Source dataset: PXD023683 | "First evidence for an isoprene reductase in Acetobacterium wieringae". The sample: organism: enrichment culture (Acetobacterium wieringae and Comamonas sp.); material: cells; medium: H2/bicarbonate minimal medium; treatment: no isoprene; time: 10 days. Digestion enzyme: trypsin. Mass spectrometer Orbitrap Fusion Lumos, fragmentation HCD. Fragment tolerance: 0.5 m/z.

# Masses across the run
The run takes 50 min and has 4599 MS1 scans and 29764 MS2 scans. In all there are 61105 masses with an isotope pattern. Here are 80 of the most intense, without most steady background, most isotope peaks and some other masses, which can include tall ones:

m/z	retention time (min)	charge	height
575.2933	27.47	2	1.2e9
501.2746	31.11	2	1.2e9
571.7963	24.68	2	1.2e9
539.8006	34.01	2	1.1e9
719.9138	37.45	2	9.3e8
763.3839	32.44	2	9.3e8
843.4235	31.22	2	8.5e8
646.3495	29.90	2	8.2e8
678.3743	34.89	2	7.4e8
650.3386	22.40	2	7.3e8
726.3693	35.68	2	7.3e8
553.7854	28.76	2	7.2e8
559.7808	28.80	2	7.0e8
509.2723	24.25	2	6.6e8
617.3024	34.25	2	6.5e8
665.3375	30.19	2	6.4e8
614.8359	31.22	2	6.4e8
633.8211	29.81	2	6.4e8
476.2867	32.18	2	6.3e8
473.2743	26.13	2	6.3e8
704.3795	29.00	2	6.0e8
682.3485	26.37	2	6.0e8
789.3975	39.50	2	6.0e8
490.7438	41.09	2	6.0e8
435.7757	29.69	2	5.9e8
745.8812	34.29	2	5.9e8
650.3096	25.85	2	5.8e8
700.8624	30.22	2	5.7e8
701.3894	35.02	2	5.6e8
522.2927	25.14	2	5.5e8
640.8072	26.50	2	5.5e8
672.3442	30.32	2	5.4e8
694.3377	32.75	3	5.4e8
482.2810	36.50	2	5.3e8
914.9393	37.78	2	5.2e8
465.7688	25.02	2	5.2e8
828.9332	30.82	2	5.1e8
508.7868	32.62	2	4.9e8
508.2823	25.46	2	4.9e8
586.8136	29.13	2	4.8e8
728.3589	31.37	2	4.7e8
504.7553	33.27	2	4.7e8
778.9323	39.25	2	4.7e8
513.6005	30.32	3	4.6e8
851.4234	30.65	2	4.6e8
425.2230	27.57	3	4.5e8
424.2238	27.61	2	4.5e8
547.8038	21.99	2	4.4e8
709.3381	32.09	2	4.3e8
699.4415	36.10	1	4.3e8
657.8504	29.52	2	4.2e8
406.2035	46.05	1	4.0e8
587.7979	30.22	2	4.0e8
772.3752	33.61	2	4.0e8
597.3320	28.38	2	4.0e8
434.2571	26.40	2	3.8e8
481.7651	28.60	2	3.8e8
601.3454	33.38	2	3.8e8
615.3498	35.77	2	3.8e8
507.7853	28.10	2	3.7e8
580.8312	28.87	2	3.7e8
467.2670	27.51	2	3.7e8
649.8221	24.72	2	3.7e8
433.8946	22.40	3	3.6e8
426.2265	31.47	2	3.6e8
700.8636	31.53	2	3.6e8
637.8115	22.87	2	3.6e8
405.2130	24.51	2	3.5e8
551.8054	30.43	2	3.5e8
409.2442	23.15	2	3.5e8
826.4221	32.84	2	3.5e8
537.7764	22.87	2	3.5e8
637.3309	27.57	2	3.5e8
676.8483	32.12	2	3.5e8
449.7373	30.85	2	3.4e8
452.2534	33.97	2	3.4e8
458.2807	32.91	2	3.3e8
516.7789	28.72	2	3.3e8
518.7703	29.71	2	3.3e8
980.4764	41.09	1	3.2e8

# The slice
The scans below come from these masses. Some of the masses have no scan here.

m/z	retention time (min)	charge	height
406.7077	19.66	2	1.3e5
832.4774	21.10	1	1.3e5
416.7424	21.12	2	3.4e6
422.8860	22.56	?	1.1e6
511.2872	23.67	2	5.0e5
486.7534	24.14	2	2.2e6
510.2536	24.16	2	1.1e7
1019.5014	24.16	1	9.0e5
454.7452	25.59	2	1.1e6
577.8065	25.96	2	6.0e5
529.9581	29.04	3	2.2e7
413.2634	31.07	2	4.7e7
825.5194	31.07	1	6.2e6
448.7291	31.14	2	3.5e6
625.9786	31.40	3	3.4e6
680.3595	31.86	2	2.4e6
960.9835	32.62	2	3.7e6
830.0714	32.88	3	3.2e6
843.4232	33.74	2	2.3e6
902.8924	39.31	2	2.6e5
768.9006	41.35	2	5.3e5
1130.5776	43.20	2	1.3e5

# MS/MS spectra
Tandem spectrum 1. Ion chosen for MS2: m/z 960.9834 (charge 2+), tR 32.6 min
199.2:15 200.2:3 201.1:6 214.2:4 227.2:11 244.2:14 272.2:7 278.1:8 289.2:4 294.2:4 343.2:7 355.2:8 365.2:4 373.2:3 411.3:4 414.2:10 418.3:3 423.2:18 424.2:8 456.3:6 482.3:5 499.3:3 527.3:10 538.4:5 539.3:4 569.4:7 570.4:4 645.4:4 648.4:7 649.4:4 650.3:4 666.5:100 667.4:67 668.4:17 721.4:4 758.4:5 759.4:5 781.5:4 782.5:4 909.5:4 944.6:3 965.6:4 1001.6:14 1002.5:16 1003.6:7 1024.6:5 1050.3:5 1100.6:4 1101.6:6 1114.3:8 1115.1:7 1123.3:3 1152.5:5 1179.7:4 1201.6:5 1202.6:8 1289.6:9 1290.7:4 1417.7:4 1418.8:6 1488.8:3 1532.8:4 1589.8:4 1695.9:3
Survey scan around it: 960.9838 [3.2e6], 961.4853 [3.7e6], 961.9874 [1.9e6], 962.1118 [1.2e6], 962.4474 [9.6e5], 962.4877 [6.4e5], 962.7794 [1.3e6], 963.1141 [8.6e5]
Peaks accounted for: 244.2 y2+ +PK | 373.2 y3+ +E | 569.4 y5+ +PV | 666.5 y6+ +P | 781.5 y7+ +D | 944.6 y8+ +Y | 1001.6 y9+ +G | 1100.6 y10+ +V | 1201.6 y11+ +T | 1417.7 y13+ +SE | 227.2 b2+ +LI | 355.2 y3-H2O+ | 648.4 y6-H2O+ | 199.2 a2+
Call: LIYNSETVGYDPPVEPK 0.99

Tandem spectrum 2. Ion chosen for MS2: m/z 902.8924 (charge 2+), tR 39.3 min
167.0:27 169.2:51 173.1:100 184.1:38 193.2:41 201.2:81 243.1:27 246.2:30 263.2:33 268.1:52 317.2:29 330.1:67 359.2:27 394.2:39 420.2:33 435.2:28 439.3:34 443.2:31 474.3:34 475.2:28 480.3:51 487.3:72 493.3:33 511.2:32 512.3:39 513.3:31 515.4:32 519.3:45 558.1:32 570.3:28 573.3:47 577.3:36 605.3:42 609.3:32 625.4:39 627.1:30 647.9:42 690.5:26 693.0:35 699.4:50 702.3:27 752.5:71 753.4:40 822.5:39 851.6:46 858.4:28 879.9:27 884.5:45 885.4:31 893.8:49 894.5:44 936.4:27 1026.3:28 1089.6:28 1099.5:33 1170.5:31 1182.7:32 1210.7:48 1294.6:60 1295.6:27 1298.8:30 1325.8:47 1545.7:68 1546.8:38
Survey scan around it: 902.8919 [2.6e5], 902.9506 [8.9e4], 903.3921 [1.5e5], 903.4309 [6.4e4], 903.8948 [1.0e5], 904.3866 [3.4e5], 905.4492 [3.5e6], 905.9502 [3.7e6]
Peaks accounted for: 246.2 y2+ +VK | 359.2 y3+ +I | 474.3 y4+ +D | 605.3 y5+ +M | 752.5 y6+ +F | 851.6 y7+ +V | 1210.7 y10+ +DDE | 1325.8 y11+ +D | 1545.7 y13+ +GY | 317.2 b3+ +QMG | 480.3 b4+ +Y | 243.1 b2-NH3+ | 577.3 b5-H2O+ | 936.4 b8-H2O+ | 893.8 p-H2O++ | 753.4 y6+ isotope | 1546.8 y13+ isotope
Call: QMGYDDDEVFMDIVK 0.99

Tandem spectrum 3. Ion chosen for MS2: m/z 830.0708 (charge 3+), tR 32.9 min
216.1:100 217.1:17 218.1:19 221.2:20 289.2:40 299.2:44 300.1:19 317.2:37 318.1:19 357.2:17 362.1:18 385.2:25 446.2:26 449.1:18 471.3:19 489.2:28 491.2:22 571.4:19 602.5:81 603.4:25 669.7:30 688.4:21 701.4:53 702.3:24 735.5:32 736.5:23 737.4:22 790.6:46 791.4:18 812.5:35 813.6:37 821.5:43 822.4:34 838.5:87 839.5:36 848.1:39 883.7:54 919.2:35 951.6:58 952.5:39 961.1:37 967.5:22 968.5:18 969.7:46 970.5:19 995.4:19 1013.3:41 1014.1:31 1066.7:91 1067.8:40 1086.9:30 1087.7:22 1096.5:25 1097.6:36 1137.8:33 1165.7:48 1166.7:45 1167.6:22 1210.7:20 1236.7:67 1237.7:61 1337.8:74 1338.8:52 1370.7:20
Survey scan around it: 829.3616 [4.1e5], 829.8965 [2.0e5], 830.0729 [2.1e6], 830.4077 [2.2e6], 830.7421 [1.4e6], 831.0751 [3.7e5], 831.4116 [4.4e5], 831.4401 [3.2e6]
Peaks accounted for: 489.2 y4+ | 602.5 y5+ +L | 701.4 y6+ +V | 838.5 y7+ +H | 951.6 y8+ +I | 1066.7 y9+ +D | 1165.7 y10+ +V | 1236.7 y11+ +A | 1337.8 y12+ +T | 669.7 y12++ | 790.6 y14++ +NQ | 848.1 y15++ +D | 883.7 y16++ +A | 919.2 y17++ +A | 969.7 y18++ +T | 1013.3 y19++ +S | 1086.9 y20++ +F | 216.1 b2+ +SQ | 317.2 b3+ +T | 471.3 y4-H2O+ | 299.2 b3-H2O+ | 446.2 b4-H2O+ | 289.2 a3+ | 995.4 a10+ | 603.4 y5+ isotope | 702.3 y6+ isotope | 839.5 y7+ isotope | 952.5 y8+ isotope | 1067.8 y9+ isotope | 1237.7 y11+ isotope | 1338.8 y12+ isotope
Call: SQTFSTAADNQTAVDIHVLQGER 0.99

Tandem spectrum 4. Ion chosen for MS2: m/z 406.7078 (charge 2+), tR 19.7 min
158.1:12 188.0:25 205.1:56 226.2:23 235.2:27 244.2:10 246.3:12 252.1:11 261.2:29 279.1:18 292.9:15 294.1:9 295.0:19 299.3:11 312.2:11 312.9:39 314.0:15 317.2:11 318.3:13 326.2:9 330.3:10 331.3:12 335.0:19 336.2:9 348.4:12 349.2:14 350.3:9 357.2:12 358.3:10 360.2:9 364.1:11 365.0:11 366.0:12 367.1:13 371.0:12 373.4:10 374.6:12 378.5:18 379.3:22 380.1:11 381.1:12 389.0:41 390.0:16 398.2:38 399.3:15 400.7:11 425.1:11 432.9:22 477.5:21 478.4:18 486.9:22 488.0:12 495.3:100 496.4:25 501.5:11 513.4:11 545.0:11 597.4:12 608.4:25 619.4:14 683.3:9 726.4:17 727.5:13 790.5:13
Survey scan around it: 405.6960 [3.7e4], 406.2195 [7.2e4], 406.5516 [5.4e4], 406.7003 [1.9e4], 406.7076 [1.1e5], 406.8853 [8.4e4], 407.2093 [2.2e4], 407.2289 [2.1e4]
Peaks accounted for: 261.2 y2+ +NK | 495.3 y4+ +PH | 608.4 y5+ +I | 205.1 b2+ +GM(+15.99) | 244.2 y2-NH3+ | 496.4 y4+ isotope
Call: GM(+15.99)IPHNK 0.98

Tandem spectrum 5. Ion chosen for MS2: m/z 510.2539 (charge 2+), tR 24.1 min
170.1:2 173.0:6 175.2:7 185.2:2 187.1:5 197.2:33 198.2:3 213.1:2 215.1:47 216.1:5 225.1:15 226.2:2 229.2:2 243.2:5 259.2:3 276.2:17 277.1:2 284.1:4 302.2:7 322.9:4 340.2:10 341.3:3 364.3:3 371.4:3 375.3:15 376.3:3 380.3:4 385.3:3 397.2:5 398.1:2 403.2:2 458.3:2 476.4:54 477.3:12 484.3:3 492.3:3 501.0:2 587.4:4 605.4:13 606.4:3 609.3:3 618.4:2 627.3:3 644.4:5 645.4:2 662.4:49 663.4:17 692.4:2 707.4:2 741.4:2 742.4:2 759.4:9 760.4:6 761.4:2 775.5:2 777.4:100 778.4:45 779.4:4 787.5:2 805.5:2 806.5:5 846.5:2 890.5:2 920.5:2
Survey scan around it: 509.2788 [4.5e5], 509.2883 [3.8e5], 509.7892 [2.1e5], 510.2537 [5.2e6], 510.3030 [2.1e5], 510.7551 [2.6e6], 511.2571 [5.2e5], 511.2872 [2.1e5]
Peaks accounted for: 175.2 y1+ +R | 276.2 y2+ +T | 375.3 y3+ +V | 476.4 y4+ +T | 605.4 y5+ +E | 662.4 y6+ +G | 777.4 y7+ +D | 890.5 y8+ +I | 243.2 b2+ +EI | 259.2 y2-NH3+ | 458.3 y4-H2O+ | 587.4 y5-H2O+ | 644.4 y6-H2O+ | 759.4 y7-H2O+ | 225.1 b2-H2O+ | 340.2 b3-H2O+ | 397.2 b4-H2O+ | 627.3 b6-H2O+ | 215.1 a2+ | 376.3 y3+ isotope | 477.3 y4+ isotope | 606.4 y5+ isotope | 663.4 y6+ isotope | 778.4 y7+ isotope
Call: EIDGETVTR 0.99

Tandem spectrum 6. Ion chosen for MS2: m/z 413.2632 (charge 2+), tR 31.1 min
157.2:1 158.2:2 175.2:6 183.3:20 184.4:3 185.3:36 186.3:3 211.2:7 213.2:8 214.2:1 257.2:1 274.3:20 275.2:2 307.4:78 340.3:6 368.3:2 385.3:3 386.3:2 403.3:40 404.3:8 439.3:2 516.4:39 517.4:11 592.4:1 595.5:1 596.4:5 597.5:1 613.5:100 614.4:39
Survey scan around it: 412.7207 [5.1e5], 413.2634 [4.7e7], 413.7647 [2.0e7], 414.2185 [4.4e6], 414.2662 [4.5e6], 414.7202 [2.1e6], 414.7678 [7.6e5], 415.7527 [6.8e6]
Peaks accounted for: 175.2 y1+ +R | 274.3 y2+ +V | 403.3 y3+ +E | 516.4 y4+ +I | 613.5 y5+ +P | 307.4 y5++ | 213.2 b2+ +LV | 385.3 y3-H2O+ | 596.4 y5-NH3+ | 185.3 a2+ | 517.4 y4+ isotope | 597.5 y5-NH3+ isotope | 614.4 y5+ isotope
Call: LVPIEVR 0.95

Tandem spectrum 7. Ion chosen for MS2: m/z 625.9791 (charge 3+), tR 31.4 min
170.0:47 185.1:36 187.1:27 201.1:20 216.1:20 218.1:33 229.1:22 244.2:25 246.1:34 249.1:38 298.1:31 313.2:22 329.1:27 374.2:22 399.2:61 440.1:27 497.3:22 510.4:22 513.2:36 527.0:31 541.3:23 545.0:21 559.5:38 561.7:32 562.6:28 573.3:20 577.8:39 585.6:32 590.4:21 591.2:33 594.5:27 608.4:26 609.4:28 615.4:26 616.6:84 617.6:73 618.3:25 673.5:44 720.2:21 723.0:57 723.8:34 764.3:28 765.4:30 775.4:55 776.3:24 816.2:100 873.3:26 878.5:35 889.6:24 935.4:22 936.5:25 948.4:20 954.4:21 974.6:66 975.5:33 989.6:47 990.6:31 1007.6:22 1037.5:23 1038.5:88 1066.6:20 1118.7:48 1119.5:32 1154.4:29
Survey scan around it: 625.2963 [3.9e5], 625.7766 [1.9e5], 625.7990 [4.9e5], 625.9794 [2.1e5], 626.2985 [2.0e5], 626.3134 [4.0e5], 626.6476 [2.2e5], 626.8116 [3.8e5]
Peaks accounted for: 775.4 y6+ | 989.6 y8+ +TI | 1118.7 y9+ +E | 616.6 y10++ +I | 673.5 y11++ +N | 723.0 y12++ +V | 816.2 y14++ +SV | 246.1 b2+ +NM | 608.4 b11++ | 399.2 y3-H2O+ | 229.1 b2-NH3+ | 218.1 a2+ | 776.3 y6+ isotope | 990.6 y8+ isotope | 1119.5 y9+ isotope
Call: NMSVVNIETINEDNRK 0.90

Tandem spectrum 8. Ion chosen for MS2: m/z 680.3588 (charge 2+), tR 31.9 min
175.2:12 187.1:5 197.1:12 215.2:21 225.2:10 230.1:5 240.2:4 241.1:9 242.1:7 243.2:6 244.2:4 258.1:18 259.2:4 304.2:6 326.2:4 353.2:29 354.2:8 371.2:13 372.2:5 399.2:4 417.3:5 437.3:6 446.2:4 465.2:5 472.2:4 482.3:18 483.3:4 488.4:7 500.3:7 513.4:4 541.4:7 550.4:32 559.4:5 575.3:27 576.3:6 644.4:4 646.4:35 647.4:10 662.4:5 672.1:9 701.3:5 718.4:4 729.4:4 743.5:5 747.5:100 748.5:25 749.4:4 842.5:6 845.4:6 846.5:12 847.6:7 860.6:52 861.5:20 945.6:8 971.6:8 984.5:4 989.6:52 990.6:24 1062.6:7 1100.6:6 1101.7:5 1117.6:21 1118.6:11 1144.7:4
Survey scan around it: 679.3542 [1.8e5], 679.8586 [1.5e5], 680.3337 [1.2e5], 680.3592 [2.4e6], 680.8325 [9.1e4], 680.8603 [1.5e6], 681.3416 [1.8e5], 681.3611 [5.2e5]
Peaks accounted for: 175.2 y1+ +R | 304.2 y2+ +E | 417.3 y3+ +I | 488.4 y4+ +A | 575.3 y5+ +S | 646.4 y6+ +A | 747.5 y7+ +T | 860.6 y8+ +L | 989.6 y9+ +E | 1117.6 y10+ +Q | 559.4 y10++ | 243.2 b2+ +EL | 371.2 b3+ +Q | 500.3 b4+ +E | 399.2 y3-H2O+ | 729.4 y7-H2O+ | 842.5 y8-H2O+ | 971.6 y9-H2O+ | 1100.6 y10-NH3+ | 550.4 y10-H2O++ | 225.2 b2-H2O+ | 353.2 b3-H2O+ | 482.3 b4-H2O+ | 215.2 a2+ | 472.2 a4+ | 576.3 y5+ isotope | 647.4 y6+ isotope | 748.5 y7+ isotope | 861.5 y8+ isotope | 990.6 y9+ isotope | 1101.7 y10-NH3+ isotope | 1118.6 y10+ isotope
Call: ELQELTASAIER 0.99

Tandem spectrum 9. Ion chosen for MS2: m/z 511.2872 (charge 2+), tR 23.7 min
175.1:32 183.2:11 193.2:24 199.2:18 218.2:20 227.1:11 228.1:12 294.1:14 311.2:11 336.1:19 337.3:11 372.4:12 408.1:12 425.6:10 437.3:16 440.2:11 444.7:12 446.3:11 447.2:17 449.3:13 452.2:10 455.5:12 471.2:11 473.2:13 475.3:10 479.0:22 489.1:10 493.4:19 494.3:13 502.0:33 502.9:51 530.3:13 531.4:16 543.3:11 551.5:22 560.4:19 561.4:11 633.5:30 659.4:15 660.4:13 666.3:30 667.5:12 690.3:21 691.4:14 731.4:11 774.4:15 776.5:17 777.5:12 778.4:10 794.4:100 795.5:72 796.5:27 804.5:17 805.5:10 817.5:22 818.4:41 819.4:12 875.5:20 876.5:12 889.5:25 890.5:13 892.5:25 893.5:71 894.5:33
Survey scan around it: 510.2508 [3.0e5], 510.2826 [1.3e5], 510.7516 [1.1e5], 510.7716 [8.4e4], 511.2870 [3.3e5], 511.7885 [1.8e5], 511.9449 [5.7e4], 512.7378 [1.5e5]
Peaks accounted for: 218.2 y2+ +AK | 551.5 y5+ +GYI | 666.3 y6+ +N(+0.98) | 794.4 y8+ +GA | 893.5 y9+ +V | 447.2 y9++ | 228.1 b2+ +KV | 471.2 b5+ +GAN(+0.98) | 804.5 b8+ +GYI | 875.5 b9+ +A | 776.5 a8+ or y8-H2O+ | 502.0 p-H2O++ | 667.5 y6+ isotope | 805.5 b8+ isotope | 894.5 y9+ isotope
Call: KVGAN(+0.98)GYIAK 0.99

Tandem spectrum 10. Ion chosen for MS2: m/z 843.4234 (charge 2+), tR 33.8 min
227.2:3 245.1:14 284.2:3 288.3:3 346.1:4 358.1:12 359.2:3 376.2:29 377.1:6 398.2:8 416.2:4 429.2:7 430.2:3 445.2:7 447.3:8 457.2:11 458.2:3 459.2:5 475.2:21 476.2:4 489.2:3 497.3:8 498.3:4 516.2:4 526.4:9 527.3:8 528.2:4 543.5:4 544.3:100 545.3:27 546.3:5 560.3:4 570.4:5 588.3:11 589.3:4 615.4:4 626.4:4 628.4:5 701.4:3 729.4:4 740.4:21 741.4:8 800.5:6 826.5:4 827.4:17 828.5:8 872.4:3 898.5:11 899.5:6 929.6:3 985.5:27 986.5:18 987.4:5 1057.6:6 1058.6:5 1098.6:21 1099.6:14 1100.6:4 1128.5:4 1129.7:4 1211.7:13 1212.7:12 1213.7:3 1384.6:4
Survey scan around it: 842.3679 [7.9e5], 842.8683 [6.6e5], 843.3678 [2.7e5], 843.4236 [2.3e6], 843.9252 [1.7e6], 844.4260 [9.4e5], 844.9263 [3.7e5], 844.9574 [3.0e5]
Peaks accounted for: 447.3 y4+ | 544.3 y5+ +P | 740.4 y7+ +PV | 827.4 y8+ +S | 898.5 y9+ +A | 985.5 y10+ +S | 1098.6 y11+ +I | 1211.7 y12+ +I | 245.1 b2+ +ED | 376.2 b3+ +M | 475.2 b4+ +V | 588.3 b5+ +I | 701.4 b6+ +I | 429.2 y4-H2O+ | 526.4 y5-H2O+ | 626.4 y6-NH3+ | 227.2 b2-H2O+ | 358.1 b3-H2O+ | 457.2 b4-H2O+ | 570.4 b5-H2O+ | 560.3 a5+ | 359.2 b3-H2O+ isotope | 377.1 b3+ isotope | 476.2 b4+ isotope | 545.3 y5+ isotope | 589.3 b5+ isotope | 741.4 y7+ isotope | 828.5 y8+ isotope | 899.5 y9+ isotope | 986.5 y10+ isotope | 1099.6 y11+ isotope | 1212.7 y12+ isotope
Call: EDMVIISASPVPGNEK 0.99

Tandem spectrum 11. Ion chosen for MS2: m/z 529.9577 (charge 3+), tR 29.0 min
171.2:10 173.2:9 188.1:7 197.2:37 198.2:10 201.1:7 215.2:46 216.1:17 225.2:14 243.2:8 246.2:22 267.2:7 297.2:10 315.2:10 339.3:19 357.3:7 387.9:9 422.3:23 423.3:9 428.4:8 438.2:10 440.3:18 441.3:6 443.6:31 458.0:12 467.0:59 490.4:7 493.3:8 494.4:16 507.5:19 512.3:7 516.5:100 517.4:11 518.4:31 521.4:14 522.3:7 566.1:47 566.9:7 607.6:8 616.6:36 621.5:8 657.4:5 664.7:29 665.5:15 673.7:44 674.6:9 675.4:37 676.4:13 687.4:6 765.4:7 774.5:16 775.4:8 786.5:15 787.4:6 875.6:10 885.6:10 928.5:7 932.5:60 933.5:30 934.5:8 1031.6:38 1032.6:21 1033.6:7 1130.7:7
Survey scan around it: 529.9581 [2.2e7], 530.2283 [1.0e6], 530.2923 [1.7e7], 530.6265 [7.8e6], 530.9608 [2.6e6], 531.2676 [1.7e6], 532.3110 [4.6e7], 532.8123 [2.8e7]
Peaks accounted for: 246.2 y2+ +VK | 188.1 y3++ +E | 490.4 y4+ +D | 675.4 y6+ +GK | 774.5 y7+ +V | 387.9 y7++ | 875.6 y8+ +T | 438.2 y8++ | 932.5 y9+ +G | 467.0 y9++ | 1031.6 y10+ +V | 516.5 y10++ | 1130.7 y11+ +V | 566.1 y11++ | 616.6 y12++ +T | 673.7 y13++ +N | 243.2 b2+ +EL | 657.4 y6-H2O+ | 507.5 y10-H2O++ | 225.2 b2-H2O+ | 440.3 b4-H2O+ | 215.2 a2+ | 676.4 y6+ isotope | 775.4 y7+ isotope | 933.5 y9+ isotope | 1032.6 y10+ isotope
Call: ELNTVVGTVGKDEVK 0.99

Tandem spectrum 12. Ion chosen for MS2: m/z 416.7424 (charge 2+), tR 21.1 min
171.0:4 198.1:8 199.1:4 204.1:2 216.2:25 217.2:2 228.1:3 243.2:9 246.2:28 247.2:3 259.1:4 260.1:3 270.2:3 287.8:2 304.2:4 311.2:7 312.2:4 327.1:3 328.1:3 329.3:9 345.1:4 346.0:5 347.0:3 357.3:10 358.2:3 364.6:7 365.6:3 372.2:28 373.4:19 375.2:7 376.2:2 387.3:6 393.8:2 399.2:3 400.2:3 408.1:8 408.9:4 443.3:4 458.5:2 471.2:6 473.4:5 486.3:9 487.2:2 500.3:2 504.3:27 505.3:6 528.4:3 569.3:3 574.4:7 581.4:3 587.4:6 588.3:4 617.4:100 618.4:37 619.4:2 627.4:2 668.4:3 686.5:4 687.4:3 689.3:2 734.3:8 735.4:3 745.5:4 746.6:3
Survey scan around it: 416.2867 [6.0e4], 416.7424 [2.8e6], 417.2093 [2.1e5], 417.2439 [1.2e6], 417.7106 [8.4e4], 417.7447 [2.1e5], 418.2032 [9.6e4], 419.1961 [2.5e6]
Peaks accounted for: 246.2 y2+ +VK | 375.2 y3+ +E | 504.3 y4+ +E | 617.4 y5+ +I | 745.5 y6+ +K | 216.2 b2+ +SK | 329.3 b3+ +I | 587.4 b5+ +EE | 686.5 b6+ +V | 357.3 y3-H2O+ | 486.3 y4-H2O+ | 198.1 b2-H2O+ | 311.2 b3-H2O+ | 569.3 b5-H2O+ | 668.4 b6-H2O+ | 408.1 p-H2O++ | 376.2 y3+ isotope | 505.3 y4+ isotope | 618.4 y5+ isotope
Call: SKIEEVK 0.99

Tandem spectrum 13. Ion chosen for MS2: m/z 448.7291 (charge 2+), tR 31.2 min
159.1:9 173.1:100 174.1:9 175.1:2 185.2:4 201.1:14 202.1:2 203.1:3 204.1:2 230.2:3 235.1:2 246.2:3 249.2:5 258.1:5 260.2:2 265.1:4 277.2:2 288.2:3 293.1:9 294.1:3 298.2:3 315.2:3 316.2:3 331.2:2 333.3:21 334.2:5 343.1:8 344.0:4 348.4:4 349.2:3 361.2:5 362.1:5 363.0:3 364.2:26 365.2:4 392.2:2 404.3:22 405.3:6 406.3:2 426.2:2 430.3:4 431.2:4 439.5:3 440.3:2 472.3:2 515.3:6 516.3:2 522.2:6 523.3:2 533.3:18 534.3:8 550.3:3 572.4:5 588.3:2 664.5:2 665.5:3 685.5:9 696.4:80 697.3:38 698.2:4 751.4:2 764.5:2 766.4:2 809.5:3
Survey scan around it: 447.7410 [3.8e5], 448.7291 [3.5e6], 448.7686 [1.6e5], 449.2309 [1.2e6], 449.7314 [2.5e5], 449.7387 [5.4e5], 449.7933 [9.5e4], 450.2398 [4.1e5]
Peaks accounted for: 333.3 y2+ +WK | 404.3 y3+ +A | 533.3 y4+ +E | 696.4 y5+ +Y | 809.5 y6+ +L | 201.1 b2+ +SL | 364.2 b3+ +Y | 315.2 y2-H2O+ | 316.2 y2-NH3+ | 515.3 y4-H2O+ | 173.1 a2+ | 159.1 imm. W | 365.2 b3+ isotope | 534.3 y4+ isotope | 697.3 y5+ isotope
Call: SLYEAWK 0.85

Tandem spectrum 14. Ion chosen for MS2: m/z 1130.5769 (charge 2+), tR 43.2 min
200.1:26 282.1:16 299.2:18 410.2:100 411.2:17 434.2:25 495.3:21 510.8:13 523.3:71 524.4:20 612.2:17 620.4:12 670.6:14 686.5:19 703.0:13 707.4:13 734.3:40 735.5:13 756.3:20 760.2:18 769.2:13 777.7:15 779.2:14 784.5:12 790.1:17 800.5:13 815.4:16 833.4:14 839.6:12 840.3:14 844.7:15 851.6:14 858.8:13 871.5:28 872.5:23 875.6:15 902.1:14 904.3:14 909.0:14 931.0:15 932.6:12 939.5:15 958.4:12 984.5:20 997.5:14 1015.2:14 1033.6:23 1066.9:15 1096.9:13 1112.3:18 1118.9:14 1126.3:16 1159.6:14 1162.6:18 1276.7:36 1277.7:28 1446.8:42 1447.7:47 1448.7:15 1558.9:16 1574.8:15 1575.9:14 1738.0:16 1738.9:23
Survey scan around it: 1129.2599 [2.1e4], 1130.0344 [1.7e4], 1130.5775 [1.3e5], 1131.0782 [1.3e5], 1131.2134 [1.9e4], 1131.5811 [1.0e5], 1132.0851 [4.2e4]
Peaks accounted for: 434.2 y4+ | 620.4 y6+ +SV | 734.3 y7+ +N | 833.4 y8+ +V | 1033.6 y10+ +SL | 1162.6 y11+ +E | 1276.7 y12+ +N | 1446.8 y14+ +GI | 1574.8 y15+ +Q | 1738.0 y16+ +Y | 282.1 b3+ +(-17.03)-QVA | 410.2 b4+ +Q | 523.3 b5+ +I | 871.5 b8+ +YQG | 984.5 b9+ +I | 815.4 y8-H2O+ | 495.3 a5+ | 686.5 b6+ or y13-H2O++ | 411.2 b4+ isotope | 524.4 b5+ isotope | 735.5 y7+ isotope | 1277.7 y12+ isotope | 1447.7 y14+ isotope | 1575.9 y15+ isotope
Call: (-17.03)-QVAQIYQGINESLVNSVDATK 0.99

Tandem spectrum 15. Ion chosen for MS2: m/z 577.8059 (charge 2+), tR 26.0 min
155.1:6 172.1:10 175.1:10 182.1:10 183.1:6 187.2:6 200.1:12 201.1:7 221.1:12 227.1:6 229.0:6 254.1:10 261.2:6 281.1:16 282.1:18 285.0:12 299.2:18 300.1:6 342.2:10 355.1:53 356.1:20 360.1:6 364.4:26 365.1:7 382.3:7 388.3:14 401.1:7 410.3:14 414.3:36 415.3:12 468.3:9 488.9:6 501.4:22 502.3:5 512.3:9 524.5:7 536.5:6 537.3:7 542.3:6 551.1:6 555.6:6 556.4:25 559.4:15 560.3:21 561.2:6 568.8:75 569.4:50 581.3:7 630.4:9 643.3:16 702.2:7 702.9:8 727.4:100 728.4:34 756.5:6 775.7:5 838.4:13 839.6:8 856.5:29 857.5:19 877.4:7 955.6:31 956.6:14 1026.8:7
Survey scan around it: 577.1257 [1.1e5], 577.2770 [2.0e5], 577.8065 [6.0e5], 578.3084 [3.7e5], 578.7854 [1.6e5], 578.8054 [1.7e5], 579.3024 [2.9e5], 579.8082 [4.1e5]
Peaks accounted for: 414.3 y4+ | 501.4 y5+ +S | 630.4 y6+ +E | 727.4 y7+ +P | 364.4 y7++ | 856.5 y8+ +E | 955.6 y9+ +V | 200.1 b2+ +QA | 299.2 b3+ +V | 838.4 b8+ | 182.1 b2-H2O+ | 281.1 b3-H2O+ | 282.1 b3-NH3+ | 410.3 b4-H2O+ | 877.4 b9-H2O+ | 172.1 a2+ | 568.8 p-H2O++ | 415.3 y4+ isotope | 502.3 y5+ isotope | 728.4 y7+ isotope | 839.6 b8+ isotope | 857.5 y8+ isotope | 956.6 y9+ isotope
Call: QAVEPESPGLK 0.99

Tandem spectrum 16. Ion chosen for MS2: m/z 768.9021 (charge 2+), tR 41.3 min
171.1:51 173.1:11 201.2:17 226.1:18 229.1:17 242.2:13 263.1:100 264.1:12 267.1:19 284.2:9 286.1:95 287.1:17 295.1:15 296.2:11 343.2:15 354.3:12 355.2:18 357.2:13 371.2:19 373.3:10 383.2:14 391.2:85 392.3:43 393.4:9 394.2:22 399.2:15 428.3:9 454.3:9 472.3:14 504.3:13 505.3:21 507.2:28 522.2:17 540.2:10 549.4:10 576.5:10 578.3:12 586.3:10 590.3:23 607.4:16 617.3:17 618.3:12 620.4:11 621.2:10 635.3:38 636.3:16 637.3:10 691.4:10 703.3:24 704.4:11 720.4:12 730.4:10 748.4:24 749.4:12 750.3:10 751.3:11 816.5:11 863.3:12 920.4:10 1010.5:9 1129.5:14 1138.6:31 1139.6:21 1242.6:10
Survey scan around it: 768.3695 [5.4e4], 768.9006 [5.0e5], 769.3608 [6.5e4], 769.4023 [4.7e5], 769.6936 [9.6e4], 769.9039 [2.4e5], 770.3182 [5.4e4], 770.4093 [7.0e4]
Peaks accounted for: 263.1 y2+ +PF | 391.2 y3+ +K | 504.3 y4+ +I | 617.3 y5+ +L | 1010.5 y8+ +DDY | 1138.6 y10+ +GA | 171.1 b2+ +GL | 286.1 b3+ +D | 399.2 b4+ +L | 920.4 b9+ | 371.2 a4+ | 428.3 a5+ | 1139.6 y10+ isotope
Call: GLDLGADDYLIKPF 0.50 / GLDLGADDYLLKPF 0.50
The sequence fits with Ile and with Leu.

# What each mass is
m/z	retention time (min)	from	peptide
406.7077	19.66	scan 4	GM(+15.99)IPHNK
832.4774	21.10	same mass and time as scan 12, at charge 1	SKIEEVK
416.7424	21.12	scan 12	SKIEEVK
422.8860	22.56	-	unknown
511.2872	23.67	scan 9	KVGAN(+0.98)GYIAK
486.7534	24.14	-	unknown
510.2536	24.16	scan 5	EIDGETVTR
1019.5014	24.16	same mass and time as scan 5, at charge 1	EIDGETVTR
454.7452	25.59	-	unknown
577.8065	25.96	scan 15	QAVEPESPGLK
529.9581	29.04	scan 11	ELNTVVGTVGKDEVK
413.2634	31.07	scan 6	LVPIEVR
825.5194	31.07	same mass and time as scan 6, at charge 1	LVPIEVR
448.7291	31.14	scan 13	SLYEAWK
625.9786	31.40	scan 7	NMSVVNIETINEDNRK
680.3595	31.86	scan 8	ELQELTASAIER
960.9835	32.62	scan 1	LIYNSETVGYDPPVEPK
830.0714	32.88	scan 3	SQTFSTAADNQTAVDIHVLQGER
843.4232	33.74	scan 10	EDMVIISASPVPGNEK
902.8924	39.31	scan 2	QMGYDDDEVFMDIVK
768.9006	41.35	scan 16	GLDLGADDYLIKPF (I or L uncertain)
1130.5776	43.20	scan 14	(-17.03)-QVAQIYQGINESLVNSVDATK